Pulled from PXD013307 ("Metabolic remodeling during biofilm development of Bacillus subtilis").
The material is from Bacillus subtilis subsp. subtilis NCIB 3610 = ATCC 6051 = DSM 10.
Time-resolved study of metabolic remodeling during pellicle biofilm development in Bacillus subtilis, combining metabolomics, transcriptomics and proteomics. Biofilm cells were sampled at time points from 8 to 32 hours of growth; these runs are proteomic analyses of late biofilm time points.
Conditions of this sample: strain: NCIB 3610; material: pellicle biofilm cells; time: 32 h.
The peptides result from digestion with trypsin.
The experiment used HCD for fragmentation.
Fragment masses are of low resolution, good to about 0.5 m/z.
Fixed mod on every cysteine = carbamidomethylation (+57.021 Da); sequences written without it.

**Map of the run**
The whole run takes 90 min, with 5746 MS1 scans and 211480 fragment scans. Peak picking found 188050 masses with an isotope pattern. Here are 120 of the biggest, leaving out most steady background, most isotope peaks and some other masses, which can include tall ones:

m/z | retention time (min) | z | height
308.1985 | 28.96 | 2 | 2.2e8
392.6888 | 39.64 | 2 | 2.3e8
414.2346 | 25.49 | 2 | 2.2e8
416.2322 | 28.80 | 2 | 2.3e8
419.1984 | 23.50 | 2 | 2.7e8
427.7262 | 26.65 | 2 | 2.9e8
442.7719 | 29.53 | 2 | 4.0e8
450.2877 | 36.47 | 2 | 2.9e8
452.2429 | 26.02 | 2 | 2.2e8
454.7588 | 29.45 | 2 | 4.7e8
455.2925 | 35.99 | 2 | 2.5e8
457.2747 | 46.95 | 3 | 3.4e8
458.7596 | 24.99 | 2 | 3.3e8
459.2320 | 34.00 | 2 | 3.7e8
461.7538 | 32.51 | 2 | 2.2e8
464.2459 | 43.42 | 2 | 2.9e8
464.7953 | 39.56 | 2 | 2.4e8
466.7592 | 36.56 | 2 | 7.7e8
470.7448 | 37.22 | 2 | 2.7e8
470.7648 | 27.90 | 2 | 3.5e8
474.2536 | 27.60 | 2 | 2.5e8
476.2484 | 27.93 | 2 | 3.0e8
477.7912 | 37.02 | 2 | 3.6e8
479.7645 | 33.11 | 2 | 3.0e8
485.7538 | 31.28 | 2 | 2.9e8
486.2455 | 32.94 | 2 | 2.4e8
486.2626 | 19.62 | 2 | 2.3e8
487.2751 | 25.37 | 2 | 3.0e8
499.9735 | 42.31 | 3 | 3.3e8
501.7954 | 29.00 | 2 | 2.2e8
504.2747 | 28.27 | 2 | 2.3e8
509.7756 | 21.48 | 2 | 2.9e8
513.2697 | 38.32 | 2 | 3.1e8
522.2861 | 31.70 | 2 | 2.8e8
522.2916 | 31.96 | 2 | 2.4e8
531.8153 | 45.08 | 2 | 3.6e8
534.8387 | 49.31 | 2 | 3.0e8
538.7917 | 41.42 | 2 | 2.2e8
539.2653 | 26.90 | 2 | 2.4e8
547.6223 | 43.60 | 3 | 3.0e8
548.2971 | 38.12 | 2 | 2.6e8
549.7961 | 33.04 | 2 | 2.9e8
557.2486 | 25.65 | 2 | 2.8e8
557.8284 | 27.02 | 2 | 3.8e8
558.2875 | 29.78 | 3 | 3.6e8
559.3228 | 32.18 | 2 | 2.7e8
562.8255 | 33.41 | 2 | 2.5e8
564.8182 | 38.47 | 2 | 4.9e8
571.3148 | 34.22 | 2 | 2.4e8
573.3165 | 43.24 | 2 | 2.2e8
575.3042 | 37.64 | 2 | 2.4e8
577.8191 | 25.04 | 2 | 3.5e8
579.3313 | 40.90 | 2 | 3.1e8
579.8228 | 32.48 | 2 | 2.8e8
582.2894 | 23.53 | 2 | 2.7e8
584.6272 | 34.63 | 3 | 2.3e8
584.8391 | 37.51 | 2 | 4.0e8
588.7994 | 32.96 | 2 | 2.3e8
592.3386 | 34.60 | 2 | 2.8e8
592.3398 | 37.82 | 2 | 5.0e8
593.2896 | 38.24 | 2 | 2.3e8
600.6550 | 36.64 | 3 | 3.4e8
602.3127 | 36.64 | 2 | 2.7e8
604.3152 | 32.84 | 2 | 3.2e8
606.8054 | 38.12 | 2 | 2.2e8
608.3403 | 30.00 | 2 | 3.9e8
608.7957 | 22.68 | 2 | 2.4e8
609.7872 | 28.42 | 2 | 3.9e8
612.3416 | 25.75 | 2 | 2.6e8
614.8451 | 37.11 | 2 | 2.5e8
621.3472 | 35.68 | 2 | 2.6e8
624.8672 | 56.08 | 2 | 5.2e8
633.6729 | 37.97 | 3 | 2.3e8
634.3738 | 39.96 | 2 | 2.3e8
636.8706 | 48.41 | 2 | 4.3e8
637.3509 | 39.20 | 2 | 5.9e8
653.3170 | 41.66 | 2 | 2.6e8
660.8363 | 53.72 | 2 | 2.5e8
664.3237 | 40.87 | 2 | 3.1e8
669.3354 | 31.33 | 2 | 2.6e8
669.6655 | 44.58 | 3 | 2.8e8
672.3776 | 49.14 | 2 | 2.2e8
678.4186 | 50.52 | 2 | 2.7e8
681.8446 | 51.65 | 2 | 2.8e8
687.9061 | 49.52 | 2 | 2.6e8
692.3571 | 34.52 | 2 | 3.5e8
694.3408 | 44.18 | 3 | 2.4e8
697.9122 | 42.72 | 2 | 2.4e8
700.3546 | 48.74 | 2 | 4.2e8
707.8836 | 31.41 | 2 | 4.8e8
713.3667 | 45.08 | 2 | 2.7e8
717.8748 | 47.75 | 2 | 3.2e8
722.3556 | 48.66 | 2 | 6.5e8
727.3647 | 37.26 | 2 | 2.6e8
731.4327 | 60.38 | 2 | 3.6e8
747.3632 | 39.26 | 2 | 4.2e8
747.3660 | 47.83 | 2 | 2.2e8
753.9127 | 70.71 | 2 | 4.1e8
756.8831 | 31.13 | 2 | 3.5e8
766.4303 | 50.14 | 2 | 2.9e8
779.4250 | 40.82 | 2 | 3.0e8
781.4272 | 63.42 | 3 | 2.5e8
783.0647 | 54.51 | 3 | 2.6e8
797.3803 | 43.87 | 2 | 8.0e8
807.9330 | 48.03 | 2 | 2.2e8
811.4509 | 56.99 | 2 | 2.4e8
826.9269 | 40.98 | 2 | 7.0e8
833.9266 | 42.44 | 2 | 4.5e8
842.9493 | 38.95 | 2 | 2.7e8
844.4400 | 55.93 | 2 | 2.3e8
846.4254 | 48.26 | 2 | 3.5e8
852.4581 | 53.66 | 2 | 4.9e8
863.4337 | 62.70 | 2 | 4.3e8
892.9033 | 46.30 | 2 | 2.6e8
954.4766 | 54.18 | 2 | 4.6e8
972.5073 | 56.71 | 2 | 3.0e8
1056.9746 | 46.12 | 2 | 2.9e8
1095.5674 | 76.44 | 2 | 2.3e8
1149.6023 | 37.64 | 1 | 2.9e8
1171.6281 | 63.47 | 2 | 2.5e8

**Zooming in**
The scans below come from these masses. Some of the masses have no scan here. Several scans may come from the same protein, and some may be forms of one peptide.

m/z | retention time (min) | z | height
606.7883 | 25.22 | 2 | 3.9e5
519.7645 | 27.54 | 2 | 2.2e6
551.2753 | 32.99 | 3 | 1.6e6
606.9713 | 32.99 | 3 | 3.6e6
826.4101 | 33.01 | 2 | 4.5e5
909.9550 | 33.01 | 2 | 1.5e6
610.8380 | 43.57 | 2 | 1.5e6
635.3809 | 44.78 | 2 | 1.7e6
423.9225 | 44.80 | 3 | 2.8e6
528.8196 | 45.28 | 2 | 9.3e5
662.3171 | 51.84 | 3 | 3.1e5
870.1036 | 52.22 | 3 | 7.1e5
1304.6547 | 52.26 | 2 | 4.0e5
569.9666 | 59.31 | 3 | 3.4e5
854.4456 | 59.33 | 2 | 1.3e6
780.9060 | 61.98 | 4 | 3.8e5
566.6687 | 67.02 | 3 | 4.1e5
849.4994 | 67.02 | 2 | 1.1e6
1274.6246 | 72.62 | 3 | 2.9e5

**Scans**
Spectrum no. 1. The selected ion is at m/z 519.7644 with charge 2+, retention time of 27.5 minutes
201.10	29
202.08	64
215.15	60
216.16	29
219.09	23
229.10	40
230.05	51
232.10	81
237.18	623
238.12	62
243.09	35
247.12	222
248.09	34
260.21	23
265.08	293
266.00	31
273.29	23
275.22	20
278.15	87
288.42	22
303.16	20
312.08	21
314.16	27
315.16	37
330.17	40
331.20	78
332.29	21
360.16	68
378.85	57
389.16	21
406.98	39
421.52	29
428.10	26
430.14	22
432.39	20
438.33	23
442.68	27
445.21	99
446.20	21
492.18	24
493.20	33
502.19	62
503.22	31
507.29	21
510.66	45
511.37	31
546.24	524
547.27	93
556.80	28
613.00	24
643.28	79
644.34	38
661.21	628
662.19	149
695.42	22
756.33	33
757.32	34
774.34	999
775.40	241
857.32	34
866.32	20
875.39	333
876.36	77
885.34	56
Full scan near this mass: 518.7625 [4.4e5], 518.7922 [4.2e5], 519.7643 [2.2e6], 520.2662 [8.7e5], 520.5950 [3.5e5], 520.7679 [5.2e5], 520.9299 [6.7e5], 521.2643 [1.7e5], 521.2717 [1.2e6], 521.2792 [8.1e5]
Peak identities: {"232.10": "y2", "237.18": "a2", "247.12": "b2-H2O", "265.08": "b2", "314.16": "y3-NH3", "331.20": "y3", "360.16": "b3-H2O", "445.21": "y4", "446.20": "y4 isotope", "493.20": "b4", "546.24": "y5", "547.27": "y5 isotope", "643.28": "y6-H2O", "661.21": "y6", "662.19": "y6 isotope", "756.33": "y7-H2O", "757.32": "y7-NH3", "774.34": "y7", "775.40": "y7 isotope", "875.39": "y8", "876.36": "y8 isotope"}
Candidate sequences:
1) YTLDTNVGR, very strong
Source protein: Probable NADH-dependent butanol dehydrogenase 2 (yugK, O05240)

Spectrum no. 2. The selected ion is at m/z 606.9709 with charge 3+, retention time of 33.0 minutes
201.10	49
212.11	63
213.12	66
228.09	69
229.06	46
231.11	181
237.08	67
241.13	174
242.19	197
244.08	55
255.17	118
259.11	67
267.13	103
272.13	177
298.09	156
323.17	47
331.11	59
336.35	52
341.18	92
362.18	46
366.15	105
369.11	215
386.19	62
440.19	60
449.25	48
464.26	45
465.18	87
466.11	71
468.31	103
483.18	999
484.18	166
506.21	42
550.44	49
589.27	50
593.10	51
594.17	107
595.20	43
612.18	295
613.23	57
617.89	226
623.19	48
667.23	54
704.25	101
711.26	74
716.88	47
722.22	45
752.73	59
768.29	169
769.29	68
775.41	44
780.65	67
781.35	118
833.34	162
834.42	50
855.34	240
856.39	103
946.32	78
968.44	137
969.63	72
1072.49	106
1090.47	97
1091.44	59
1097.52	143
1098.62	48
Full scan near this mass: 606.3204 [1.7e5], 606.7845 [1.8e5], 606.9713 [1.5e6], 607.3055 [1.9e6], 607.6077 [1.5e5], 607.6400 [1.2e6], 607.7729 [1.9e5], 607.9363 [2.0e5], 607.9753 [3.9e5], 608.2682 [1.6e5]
Peak identities: {"231.11": "a2", "242.19": "y4++", "259.11": "b2", "272.13": "y2", "369.11": "y3-NH3 or b4-H2O", "386.19": "y3", "465.18": "y4-H2O", "483.18": "y4", "484.18": "y4 isotope", "594.17": "y5-H2O", "612.18": "y5", "613.23": "y5 isotope", "617.89": "y11++", "667.23": "y12++", "704.25": "b7-H2O", "711.26": "y6", "716.88": "y13++", "722.22": "b7", "768.29": "y7", "769.29": "y7 isotope", "781.35": "y15++", "833.34": "b8-H2O", "834.42": "b8-H2O isotope", "855.34": "y8", "856.39": "y8 isotope", "968.44": "y9", "969.63": "y9 isotope", "1090.47": "b11-H2O", "1091.44": "b11-H2O isotope", "1097.52": "y10", "1098.62": "y10 isotope"}
Candidate sequences:
1) EEGAVVHELSGVEPNPR, very strong
Source protein: Probable NADH-dependent butanol dehydrogenase 2 (yugK, O05240)

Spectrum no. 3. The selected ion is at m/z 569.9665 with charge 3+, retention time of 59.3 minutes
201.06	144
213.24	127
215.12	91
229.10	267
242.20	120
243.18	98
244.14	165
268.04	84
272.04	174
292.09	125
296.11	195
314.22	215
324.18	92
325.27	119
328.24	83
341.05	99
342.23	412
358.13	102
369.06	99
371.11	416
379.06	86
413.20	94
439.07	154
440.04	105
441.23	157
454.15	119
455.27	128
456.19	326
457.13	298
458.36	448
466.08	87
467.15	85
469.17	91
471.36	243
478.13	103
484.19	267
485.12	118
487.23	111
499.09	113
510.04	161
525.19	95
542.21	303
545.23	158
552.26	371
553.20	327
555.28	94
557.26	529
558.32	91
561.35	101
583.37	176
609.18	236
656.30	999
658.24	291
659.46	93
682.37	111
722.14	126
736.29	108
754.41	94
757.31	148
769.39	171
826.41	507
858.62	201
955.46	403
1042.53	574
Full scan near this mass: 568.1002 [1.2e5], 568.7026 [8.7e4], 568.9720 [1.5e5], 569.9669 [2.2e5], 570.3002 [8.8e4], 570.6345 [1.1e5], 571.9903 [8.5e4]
Peak identities: {"244.14": "y2", "292.09": "b2", "379.06": "y7++", "439.07": "b3", "510.04": "b4", "545.23": "y5", "609.18": "b5", "658.24": "y6", "722.14": "b6", "757.31": "y7", "858.62": "y8"}
Candidate sequences:
1) MCFAVLQTVIETAPK, very strong
Source protein: Probable NADH-dependent butanol dehydrogenase 2 (yugK, O05240)

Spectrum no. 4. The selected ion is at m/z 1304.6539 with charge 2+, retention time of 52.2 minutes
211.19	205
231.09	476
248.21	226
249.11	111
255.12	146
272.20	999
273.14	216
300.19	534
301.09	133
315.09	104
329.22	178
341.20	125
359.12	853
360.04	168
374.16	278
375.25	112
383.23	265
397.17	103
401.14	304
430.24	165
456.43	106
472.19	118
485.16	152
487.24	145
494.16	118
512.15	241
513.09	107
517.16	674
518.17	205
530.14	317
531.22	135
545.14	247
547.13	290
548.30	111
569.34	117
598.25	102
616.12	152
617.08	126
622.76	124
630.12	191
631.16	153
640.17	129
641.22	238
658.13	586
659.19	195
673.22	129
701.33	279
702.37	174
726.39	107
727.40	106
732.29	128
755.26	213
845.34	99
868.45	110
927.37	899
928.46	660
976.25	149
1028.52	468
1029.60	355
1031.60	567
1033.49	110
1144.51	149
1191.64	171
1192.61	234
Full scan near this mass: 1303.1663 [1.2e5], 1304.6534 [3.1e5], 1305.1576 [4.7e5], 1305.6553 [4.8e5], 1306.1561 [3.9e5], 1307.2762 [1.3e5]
Peak identities: {"255.12": "y2-NH3", "272.20": "a2 or y2", "300.19": "b2", "329.22": "y3", "383.23": "b3-H2O", "401.14": "b3", "430.24": "y4", "512.15": "b4-H2O", "513.09": "b4-H2O isotope", "517.16": "y5", "518.17": "y5 isotope", "530.14": "b4", "531.22": "b4 isotope", "640.17": "b5-H2O", "641.22": "b5-NH3", "658.13": "b5", "659.19": "b5 isotope", "701.33": "y7", "755.26": "b6", "868.45": "b7", "927.37": "y9", "928.46": "y9 isotope", "1028.52": "y10", "1029.60": "y10 isotope", "1031.60": "b8", "1144.51": "b9", "1191.64": "y11"}
Candidate sequences:
1) WITEQPLYIESGYTPEAISTGPR, very strong
Source protein: Putative 3-methyladenine DNA glycosylase (yxlJ, P94378)

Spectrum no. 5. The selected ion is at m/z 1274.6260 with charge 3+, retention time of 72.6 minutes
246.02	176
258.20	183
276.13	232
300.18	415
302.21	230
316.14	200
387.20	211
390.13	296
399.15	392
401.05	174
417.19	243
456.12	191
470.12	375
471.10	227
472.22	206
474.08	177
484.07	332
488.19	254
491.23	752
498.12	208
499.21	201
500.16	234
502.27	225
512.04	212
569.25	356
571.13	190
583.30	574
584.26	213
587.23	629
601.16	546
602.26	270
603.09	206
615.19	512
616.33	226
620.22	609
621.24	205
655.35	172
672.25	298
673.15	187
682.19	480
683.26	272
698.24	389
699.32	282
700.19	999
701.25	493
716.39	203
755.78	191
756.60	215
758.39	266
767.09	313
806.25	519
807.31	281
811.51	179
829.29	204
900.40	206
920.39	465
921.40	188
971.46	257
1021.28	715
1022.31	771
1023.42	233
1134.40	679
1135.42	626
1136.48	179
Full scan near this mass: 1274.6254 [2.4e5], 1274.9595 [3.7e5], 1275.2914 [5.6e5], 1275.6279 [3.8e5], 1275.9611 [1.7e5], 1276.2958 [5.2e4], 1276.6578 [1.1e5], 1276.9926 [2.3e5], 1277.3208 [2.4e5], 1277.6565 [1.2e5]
Peak identities: {"276.13": "y2", "390.13": "y3", "401.05": "b4", "488.19": "a5", "491.23": "y4", "498.12": "b5-H2O", "569.25": "b6-H2O", "587.23": "b6", "620.22": "y5", "621.24": "y5 isotope", "700.19": "b7", "701.25": "b7 isotope", "806.25": "y6", "807.31": "y6 isotope", "920.39": "y7", "921.40": "y7 isotope", "1021.28": "y8", "1134.40": "y9"}
Candidate sequences:
1) VTAEDALPFGTVLTLAATGSEMNPDSVITNWETNEK, strong
Source protein: Probable NADH-dependent butanol dehydrogenase 2 (yugK, O05240)

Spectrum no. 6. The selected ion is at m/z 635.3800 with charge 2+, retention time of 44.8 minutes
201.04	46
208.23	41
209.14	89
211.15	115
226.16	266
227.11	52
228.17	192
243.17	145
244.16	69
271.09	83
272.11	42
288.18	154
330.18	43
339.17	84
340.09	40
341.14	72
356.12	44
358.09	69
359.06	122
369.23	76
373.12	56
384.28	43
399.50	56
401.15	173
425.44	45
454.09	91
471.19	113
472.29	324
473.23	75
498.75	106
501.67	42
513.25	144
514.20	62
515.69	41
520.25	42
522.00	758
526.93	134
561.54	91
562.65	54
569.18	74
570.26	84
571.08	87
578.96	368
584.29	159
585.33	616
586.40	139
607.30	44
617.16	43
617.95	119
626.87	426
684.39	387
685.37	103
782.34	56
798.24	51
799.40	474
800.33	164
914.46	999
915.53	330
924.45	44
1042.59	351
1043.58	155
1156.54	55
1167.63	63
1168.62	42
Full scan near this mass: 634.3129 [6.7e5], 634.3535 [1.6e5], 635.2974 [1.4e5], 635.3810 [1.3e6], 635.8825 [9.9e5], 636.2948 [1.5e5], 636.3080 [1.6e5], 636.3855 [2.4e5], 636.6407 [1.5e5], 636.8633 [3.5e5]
Peak identities: {"211.15": "b2-NH3", "228.17": "b2", "271.09": "y2-NH3", "288.18": "y2", "339.17": "b3-NH3", "356.12": "b3", "384.28": "y3-NH3", "401.15": "y3", "454.09": "b4-NH3", "471.19": "b4", "472.29": "y4", "473.23": "y4 isotope", "522.00": "y9++", "569.18": "b5-NH3", "578.96": "y10++", "585.33": "y5", "586.40": "y5 isotope", "684.39": "y6", "782.34": "y7-NH3", "798.24": "b7", "799.40": "y7", "800.33": "y7 isotope", "914.46": "y8", "915.53": "y8 isotope", "1042.59": "y9", "1043.58": "y9 isotope", "1156.54": "y10"}
Candidate sequences:
1) LNKDDVLAILR, very strong
Source protein: Probable NADH-dependent butanol dehydrogenase 2 (yugK, O05240)

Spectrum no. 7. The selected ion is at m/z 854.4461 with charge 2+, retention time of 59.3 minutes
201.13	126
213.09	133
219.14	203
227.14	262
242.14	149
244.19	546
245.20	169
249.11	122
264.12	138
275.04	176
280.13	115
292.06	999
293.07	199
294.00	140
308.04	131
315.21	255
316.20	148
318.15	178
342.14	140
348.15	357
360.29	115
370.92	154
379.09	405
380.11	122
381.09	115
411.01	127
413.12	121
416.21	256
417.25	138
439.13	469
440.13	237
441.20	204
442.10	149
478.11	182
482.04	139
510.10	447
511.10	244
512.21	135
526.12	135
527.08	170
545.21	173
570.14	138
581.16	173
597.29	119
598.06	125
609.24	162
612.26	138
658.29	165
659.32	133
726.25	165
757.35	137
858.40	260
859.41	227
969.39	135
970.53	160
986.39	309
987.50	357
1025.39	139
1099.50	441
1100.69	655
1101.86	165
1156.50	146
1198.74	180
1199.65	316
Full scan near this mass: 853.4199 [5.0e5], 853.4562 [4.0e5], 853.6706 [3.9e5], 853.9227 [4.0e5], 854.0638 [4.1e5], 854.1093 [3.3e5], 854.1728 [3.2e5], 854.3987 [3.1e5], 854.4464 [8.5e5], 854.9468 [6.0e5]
Same neutral mass as scan 3, at another charge and at about the same time. Recurring here: that scan's b4, b5, y2, y5, y6, y7, y7++ and y8.
Peak identities: {"227.14": "y2-NH3", "244.19": "y2", "264.12": "a2", "292.06": "b2", "315.21": "y3", "379.09": "y7++", "411.01": "a3", "416.21": "y4", "439.13": "b3", "482.04": "a4", "510.10": "b4", "545.21": "y5", "581.16": "a5", "609.24": "b5", "658.29": "y6", "757.35": "y7", "858.40": "y8", "986.39": "y9", "1099.50": "y10", "1198.74": "y11"}
Candidate sequences:
1) MCFAVLQTVIETAPK, very strong
Source protein: Probable NADH-dependent butanol dehydrogenase 2 (yugK, O05240)

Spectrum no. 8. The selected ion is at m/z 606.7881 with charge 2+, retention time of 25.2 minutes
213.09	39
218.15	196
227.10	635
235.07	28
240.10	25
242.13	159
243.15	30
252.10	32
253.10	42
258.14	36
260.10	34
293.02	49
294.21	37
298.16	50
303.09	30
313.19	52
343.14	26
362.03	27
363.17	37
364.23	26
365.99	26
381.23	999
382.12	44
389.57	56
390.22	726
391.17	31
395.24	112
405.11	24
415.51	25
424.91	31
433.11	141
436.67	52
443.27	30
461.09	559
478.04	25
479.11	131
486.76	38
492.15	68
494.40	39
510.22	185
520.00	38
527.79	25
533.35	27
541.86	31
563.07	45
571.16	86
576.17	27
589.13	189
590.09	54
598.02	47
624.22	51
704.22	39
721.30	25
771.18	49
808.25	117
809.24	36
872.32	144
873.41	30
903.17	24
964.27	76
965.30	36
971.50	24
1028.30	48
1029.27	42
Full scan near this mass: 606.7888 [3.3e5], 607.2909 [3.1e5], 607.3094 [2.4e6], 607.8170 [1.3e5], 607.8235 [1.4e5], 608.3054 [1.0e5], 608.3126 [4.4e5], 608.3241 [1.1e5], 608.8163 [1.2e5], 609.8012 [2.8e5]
Peak identities: {"242.13": "b3", "313.19": "a4", "395.24": "y3", "492.15": "y4-H2O", "510.22": "y4", "571.16": "b6-H2O or y10++", "589.13": "b6", "590.09": "b6 isotope", "624.22": "y5", "771.18": "y6", "872.32": "y7", "873.41": "y7 isotope", "964.27": "b9-NH3", "965.30": "b9-NH3 isotope", "971.50": "y8", "1028.30": "y9"}
Candidate sequences:
1) ALGVTM(ox)NDYGR, very strong
Source protein: Putative 3-methyladenine DNA glycosylase (yxlJ, P94378)

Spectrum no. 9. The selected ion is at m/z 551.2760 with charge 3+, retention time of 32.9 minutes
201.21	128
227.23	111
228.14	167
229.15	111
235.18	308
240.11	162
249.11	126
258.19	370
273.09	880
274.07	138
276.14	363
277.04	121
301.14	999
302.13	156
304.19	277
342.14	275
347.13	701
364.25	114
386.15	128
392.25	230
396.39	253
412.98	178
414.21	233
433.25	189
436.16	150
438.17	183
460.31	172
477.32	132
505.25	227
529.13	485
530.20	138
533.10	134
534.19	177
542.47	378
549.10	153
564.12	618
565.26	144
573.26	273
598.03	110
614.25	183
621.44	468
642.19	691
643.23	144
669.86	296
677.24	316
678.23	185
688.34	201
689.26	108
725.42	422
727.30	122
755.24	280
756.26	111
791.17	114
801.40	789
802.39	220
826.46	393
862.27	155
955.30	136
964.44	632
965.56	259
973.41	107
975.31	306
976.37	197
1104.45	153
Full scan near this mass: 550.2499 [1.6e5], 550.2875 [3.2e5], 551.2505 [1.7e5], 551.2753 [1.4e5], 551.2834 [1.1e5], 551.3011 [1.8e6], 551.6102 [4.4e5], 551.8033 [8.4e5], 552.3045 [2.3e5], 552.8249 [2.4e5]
Peak identities: {"304.19": "y2", "433.25": "y3", "564.12": "y4", "565.26": "y4 isotope", "621.44": "y10++", "669.86": "y11++", "677.24": "y5 or b6", "791.17": "y13++", "862.27": "b8", "975.31": "y8 or b9", "1104.45": "y9"}
Candidate sequences:
1) AIEPHEGQLLMEER, very strong
Source protein: Putative 3-methyladenine DNA glycosylase (yxlJ, P94378)

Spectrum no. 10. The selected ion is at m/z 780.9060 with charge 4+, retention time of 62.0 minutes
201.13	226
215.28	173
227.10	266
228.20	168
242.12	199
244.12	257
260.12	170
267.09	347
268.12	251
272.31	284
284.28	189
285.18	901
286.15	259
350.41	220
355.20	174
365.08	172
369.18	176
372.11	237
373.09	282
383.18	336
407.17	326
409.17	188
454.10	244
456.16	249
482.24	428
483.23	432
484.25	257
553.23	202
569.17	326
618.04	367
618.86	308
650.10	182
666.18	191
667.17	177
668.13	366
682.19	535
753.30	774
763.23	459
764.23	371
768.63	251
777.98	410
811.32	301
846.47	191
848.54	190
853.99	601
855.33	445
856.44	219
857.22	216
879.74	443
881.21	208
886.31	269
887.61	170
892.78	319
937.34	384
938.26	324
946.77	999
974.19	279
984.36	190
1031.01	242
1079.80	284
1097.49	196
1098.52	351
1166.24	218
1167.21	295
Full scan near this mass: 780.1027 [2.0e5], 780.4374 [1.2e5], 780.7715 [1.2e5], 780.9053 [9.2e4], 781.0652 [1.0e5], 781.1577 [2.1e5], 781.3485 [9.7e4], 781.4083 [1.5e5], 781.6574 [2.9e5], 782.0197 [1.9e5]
Relative to scan 2, the neutral mass is about 1301.70 Da heavier. Recurring here: that scan's y2, y4, y4++, y8, y10 and y11++.
Peak identities: {"242.12": "y4++", "267.09": "b3-H2O", "272.31": "y2", "285.18": "b3", "369.18": "y3-NH3", "483.23": "y4", "618.04": "y11++", "777.98": "y22+++", "855.33": "y8", "856.44": "y8 isotope", "974.19": "y18++", "1031.01": "y19++", "1097.49": "y10", "1166.24": "y22++"}
Candidate sequences:
1) NGLYDQVTGILKEEGAVVHELSGVEPNPR, strong
Source protein: Probable NADH-dependent butanol dehydrogenase 2 (yugK, O05240)

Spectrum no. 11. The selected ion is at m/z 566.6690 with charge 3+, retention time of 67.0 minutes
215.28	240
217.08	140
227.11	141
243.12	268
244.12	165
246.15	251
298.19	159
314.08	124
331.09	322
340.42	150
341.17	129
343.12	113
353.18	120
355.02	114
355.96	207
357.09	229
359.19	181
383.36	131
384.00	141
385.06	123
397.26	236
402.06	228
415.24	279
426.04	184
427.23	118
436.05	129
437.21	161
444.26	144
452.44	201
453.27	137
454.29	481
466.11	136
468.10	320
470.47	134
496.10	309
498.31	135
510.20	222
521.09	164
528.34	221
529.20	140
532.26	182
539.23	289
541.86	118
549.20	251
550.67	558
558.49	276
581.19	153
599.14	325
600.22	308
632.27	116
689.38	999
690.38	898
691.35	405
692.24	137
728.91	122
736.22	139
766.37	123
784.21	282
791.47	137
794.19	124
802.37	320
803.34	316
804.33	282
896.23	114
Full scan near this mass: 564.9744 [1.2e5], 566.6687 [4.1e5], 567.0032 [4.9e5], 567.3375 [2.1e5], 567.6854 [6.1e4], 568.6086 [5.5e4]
Peak identities: {"246.15": "y2", "359.19": "y3", "415.24": "b4", "454.29": "y4-H2O", "528.34": "b5", "550.67": "y10++", "632.27": "y5", "689.38": "y6", "802.37": "y7"}
Candidate sequences:
1) TALELAPSLLGCLLVK, very strong
Source protein: Putative 3-methyladenine DNA glycosylase (yxlJ, P94378)

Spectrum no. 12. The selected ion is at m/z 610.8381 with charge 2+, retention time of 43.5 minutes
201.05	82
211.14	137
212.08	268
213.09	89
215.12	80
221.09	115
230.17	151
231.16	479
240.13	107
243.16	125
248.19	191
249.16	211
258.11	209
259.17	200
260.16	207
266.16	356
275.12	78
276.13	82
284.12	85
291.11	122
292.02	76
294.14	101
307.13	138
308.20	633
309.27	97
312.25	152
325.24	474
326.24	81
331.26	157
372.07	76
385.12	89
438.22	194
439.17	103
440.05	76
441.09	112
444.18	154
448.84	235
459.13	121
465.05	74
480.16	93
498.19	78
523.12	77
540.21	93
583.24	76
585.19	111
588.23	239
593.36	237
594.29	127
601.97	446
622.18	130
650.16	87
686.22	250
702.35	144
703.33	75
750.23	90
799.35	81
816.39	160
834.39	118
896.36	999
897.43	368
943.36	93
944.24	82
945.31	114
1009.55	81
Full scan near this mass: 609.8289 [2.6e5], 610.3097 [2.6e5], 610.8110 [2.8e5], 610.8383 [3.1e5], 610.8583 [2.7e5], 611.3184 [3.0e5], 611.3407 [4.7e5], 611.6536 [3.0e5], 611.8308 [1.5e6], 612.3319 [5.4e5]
Peak identities: {"212.08": "b2", "258.11": "y2-NH3", "275.12": "y2", "307.13": "b3-H2O", "308.20": "b3-NH3", "325.24": "b3", "438.22": "y3", "448.84": "y7++", "585.19": "y4", "601.97": "precursor-H2O++", "686.22": "y5", "799.35": "y6", "896.36": "y7", "897.43": "y7 isotope", "1009.55": "y8"}
Candidate sequences:
1) NPLPITFYQK, very strong
Source protein: Putative 3-methyladenine DNA glycosylase (yxlJ, P94378)

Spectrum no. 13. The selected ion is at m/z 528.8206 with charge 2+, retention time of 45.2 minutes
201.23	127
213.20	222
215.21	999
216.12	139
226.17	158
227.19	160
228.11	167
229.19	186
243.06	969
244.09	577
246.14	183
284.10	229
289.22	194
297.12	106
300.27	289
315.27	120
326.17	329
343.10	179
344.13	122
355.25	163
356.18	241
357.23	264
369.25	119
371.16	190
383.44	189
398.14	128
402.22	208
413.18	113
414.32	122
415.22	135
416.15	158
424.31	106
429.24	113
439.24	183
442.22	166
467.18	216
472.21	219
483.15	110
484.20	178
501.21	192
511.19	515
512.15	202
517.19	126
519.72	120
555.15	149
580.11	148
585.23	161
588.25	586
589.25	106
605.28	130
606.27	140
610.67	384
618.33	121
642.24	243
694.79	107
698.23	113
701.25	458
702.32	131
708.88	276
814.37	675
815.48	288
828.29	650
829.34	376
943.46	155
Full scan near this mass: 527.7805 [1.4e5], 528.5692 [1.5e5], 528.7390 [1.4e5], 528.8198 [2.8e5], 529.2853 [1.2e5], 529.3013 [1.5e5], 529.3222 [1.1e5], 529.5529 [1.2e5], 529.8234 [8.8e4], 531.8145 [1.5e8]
Peak identities: {"215.21": "a2", "243.06": "b2", "289.22": "y3", "356.18": "b3", "402.22": "y4", "472.21": "y9++", "517.19": "y5", "519.72": "precursor-H2O++", "588.25": "y6", "589.25": "y6 isotope", "701.25": "y7", "702.32": "y7 isotope", "814.37": "y8", "815.48": "y8 isotope", "943.46": "y9"}
Candidate sequences:
1) LELIADIAAK, very strong
Source protein: Probable NADH-dependent butanol dehydrogenase 2 (yugK, O05240)

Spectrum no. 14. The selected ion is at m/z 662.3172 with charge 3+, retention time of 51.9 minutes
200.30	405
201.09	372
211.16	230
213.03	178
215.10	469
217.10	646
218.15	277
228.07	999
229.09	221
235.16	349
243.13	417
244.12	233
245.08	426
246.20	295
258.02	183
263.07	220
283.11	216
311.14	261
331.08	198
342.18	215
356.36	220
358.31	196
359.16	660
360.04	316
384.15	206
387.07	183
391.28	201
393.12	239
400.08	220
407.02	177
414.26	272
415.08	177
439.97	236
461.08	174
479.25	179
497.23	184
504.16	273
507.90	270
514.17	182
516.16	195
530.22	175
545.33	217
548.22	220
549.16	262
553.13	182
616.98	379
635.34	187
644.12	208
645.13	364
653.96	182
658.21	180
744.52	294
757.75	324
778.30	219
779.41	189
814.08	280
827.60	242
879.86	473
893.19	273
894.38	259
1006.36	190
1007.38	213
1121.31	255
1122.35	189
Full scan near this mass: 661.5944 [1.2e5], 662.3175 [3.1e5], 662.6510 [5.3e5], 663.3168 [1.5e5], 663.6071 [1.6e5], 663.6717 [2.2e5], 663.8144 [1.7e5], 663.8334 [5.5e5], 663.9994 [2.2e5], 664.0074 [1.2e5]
Peak identities: {"200.30": "a2", "228.07": "b2", "331.08": "a3", "342.18": "b3-NH3", "359.16": "b3", "504.16": "y9++", "530.22": "y5-H2O", "548.22": "y5", "757.75": "y13++", "778.30": "y7", "814.08": "y14++", "879.86": "y15++", "893.19": "y8", "1006.36": "y9", "1121.31": "y10", "1122.35": "y10 isotope"}
Candidate sequences:
1) NLMLNMFDIDTEGKTDK, very strong
Source protein: Probable NADH-dependent butanol dehydrogenase 2 (yugK, O05240)

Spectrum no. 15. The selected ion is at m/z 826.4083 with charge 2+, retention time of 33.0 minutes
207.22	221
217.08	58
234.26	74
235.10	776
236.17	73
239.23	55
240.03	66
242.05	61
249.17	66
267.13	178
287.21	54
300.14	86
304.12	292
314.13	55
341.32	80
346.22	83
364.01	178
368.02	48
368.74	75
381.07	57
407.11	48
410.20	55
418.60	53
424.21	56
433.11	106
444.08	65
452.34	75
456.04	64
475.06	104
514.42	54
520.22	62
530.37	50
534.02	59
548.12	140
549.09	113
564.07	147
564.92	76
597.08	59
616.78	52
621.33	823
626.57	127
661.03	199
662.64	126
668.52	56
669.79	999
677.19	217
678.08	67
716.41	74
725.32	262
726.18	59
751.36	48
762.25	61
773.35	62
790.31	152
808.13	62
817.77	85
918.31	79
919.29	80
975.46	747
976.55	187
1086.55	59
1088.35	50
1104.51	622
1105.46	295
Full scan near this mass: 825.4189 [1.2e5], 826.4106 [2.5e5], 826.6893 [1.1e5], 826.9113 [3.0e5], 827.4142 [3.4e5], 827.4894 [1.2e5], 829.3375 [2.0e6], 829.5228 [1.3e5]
Same neutral mass as scan 9, at another charge and at about the same time. The peaks in common include that scan's y2, y3, y4, y9, y10++ and y11++.
Peak identities: {"304.12": "y2", "314.13": "b3", "433.11": "y3", "520.22": "a5", "530.37": "b5-H2O", "548.12": "b5", "564.07": "y4", "621.33": "y10++", "669.79": "y11++", "677.19": "b6 or y5", "725.32": "y12-H2O++", "773.35": "y6-NH3", "790.31": "y6", "918.31": "y7", "975.46": "y8", "976.55": "y8 isotope", "1086.55": "y9-H2O", "1088.35": "b10", "1104.51": "y9", "1105.46": "y9 isotope"}
Candidate sequences:
1) AIEPHEGQLLMEER, very strong
Source protein: Putative 3-methyladenine DNA glycosylase (yxlJ, P94378)

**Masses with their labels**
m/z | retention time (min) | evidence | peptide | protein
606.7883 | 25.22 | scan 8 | ALGVTM(ox)NDYGR | yxlJ
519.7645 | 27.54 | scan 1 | YTLDTNVGR | yugK
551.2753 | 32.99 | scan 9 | AIEPHEGQLLMEER | yxlJ
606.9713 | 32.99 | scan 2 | EEGAVVHELSGVEPNPR | yugK
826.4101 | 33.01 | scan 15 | AIEPHEGQLLMEER | yxlJ
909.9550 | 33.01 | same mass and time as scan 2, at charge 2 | EEGAVVHELSGVEPNPR | yugK
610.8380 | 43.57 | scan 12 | NPLPITFYQK | yxlJ
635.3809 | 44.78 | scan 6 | LNKDDVLAILR | yugK
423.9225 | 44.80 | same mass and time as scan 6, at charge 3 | LNKDDVLAILR | yugK
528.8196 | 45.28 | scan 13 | LELIADIAAK | yugK
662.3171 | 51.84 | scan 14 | NLMLNMFDIDTEGKTDK | yugK
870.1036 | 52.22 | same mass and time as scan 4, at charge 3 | WITEQPLYIESGYTPEAISTGPR | yxlJ
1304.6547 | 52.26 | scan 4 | WITEQPLYIESGYTPEAISTGPR | yxlJ
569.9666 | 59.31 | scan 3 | MCFAVLQTVIETAPK | yugK
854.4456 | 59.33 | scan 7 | MCFAVLQTVIETAPK | yugK
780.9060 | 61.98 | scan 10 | NGLYDQVTGILKEEGAVVHELSGVEPNPR | yugK
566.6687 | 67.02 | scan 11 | TALELAPSLLGCLLVK | yxlJ
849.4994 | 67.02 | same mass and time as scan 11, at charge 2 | TALELAPSLLGCLLVK | yxlJ
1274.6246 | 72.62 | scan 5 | VTAEDALPFGTVLTLAATGSEMNPDSVITNWETNEK | yugK

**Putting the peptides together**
- Scans 1, 2, 3, 5, 6, 7, 10, 13 and 14: 8 peptides of Probable NADH-dependent butanol dehydrogenase 2 (yugK, O05240). These scans cover residues 45-73, 125-160, 216-230, 295-303, 306-322, 355-364 and 377-387 of its 390 residues.
- Scans 4, 8, 9, 11, 12 and 15: 5 peptides of Putative 3-methyladenine DNA glycosylase (yxlJ, P94378). These scans cover residues 6-31, 105-118 and 137-170 of its 196 residues.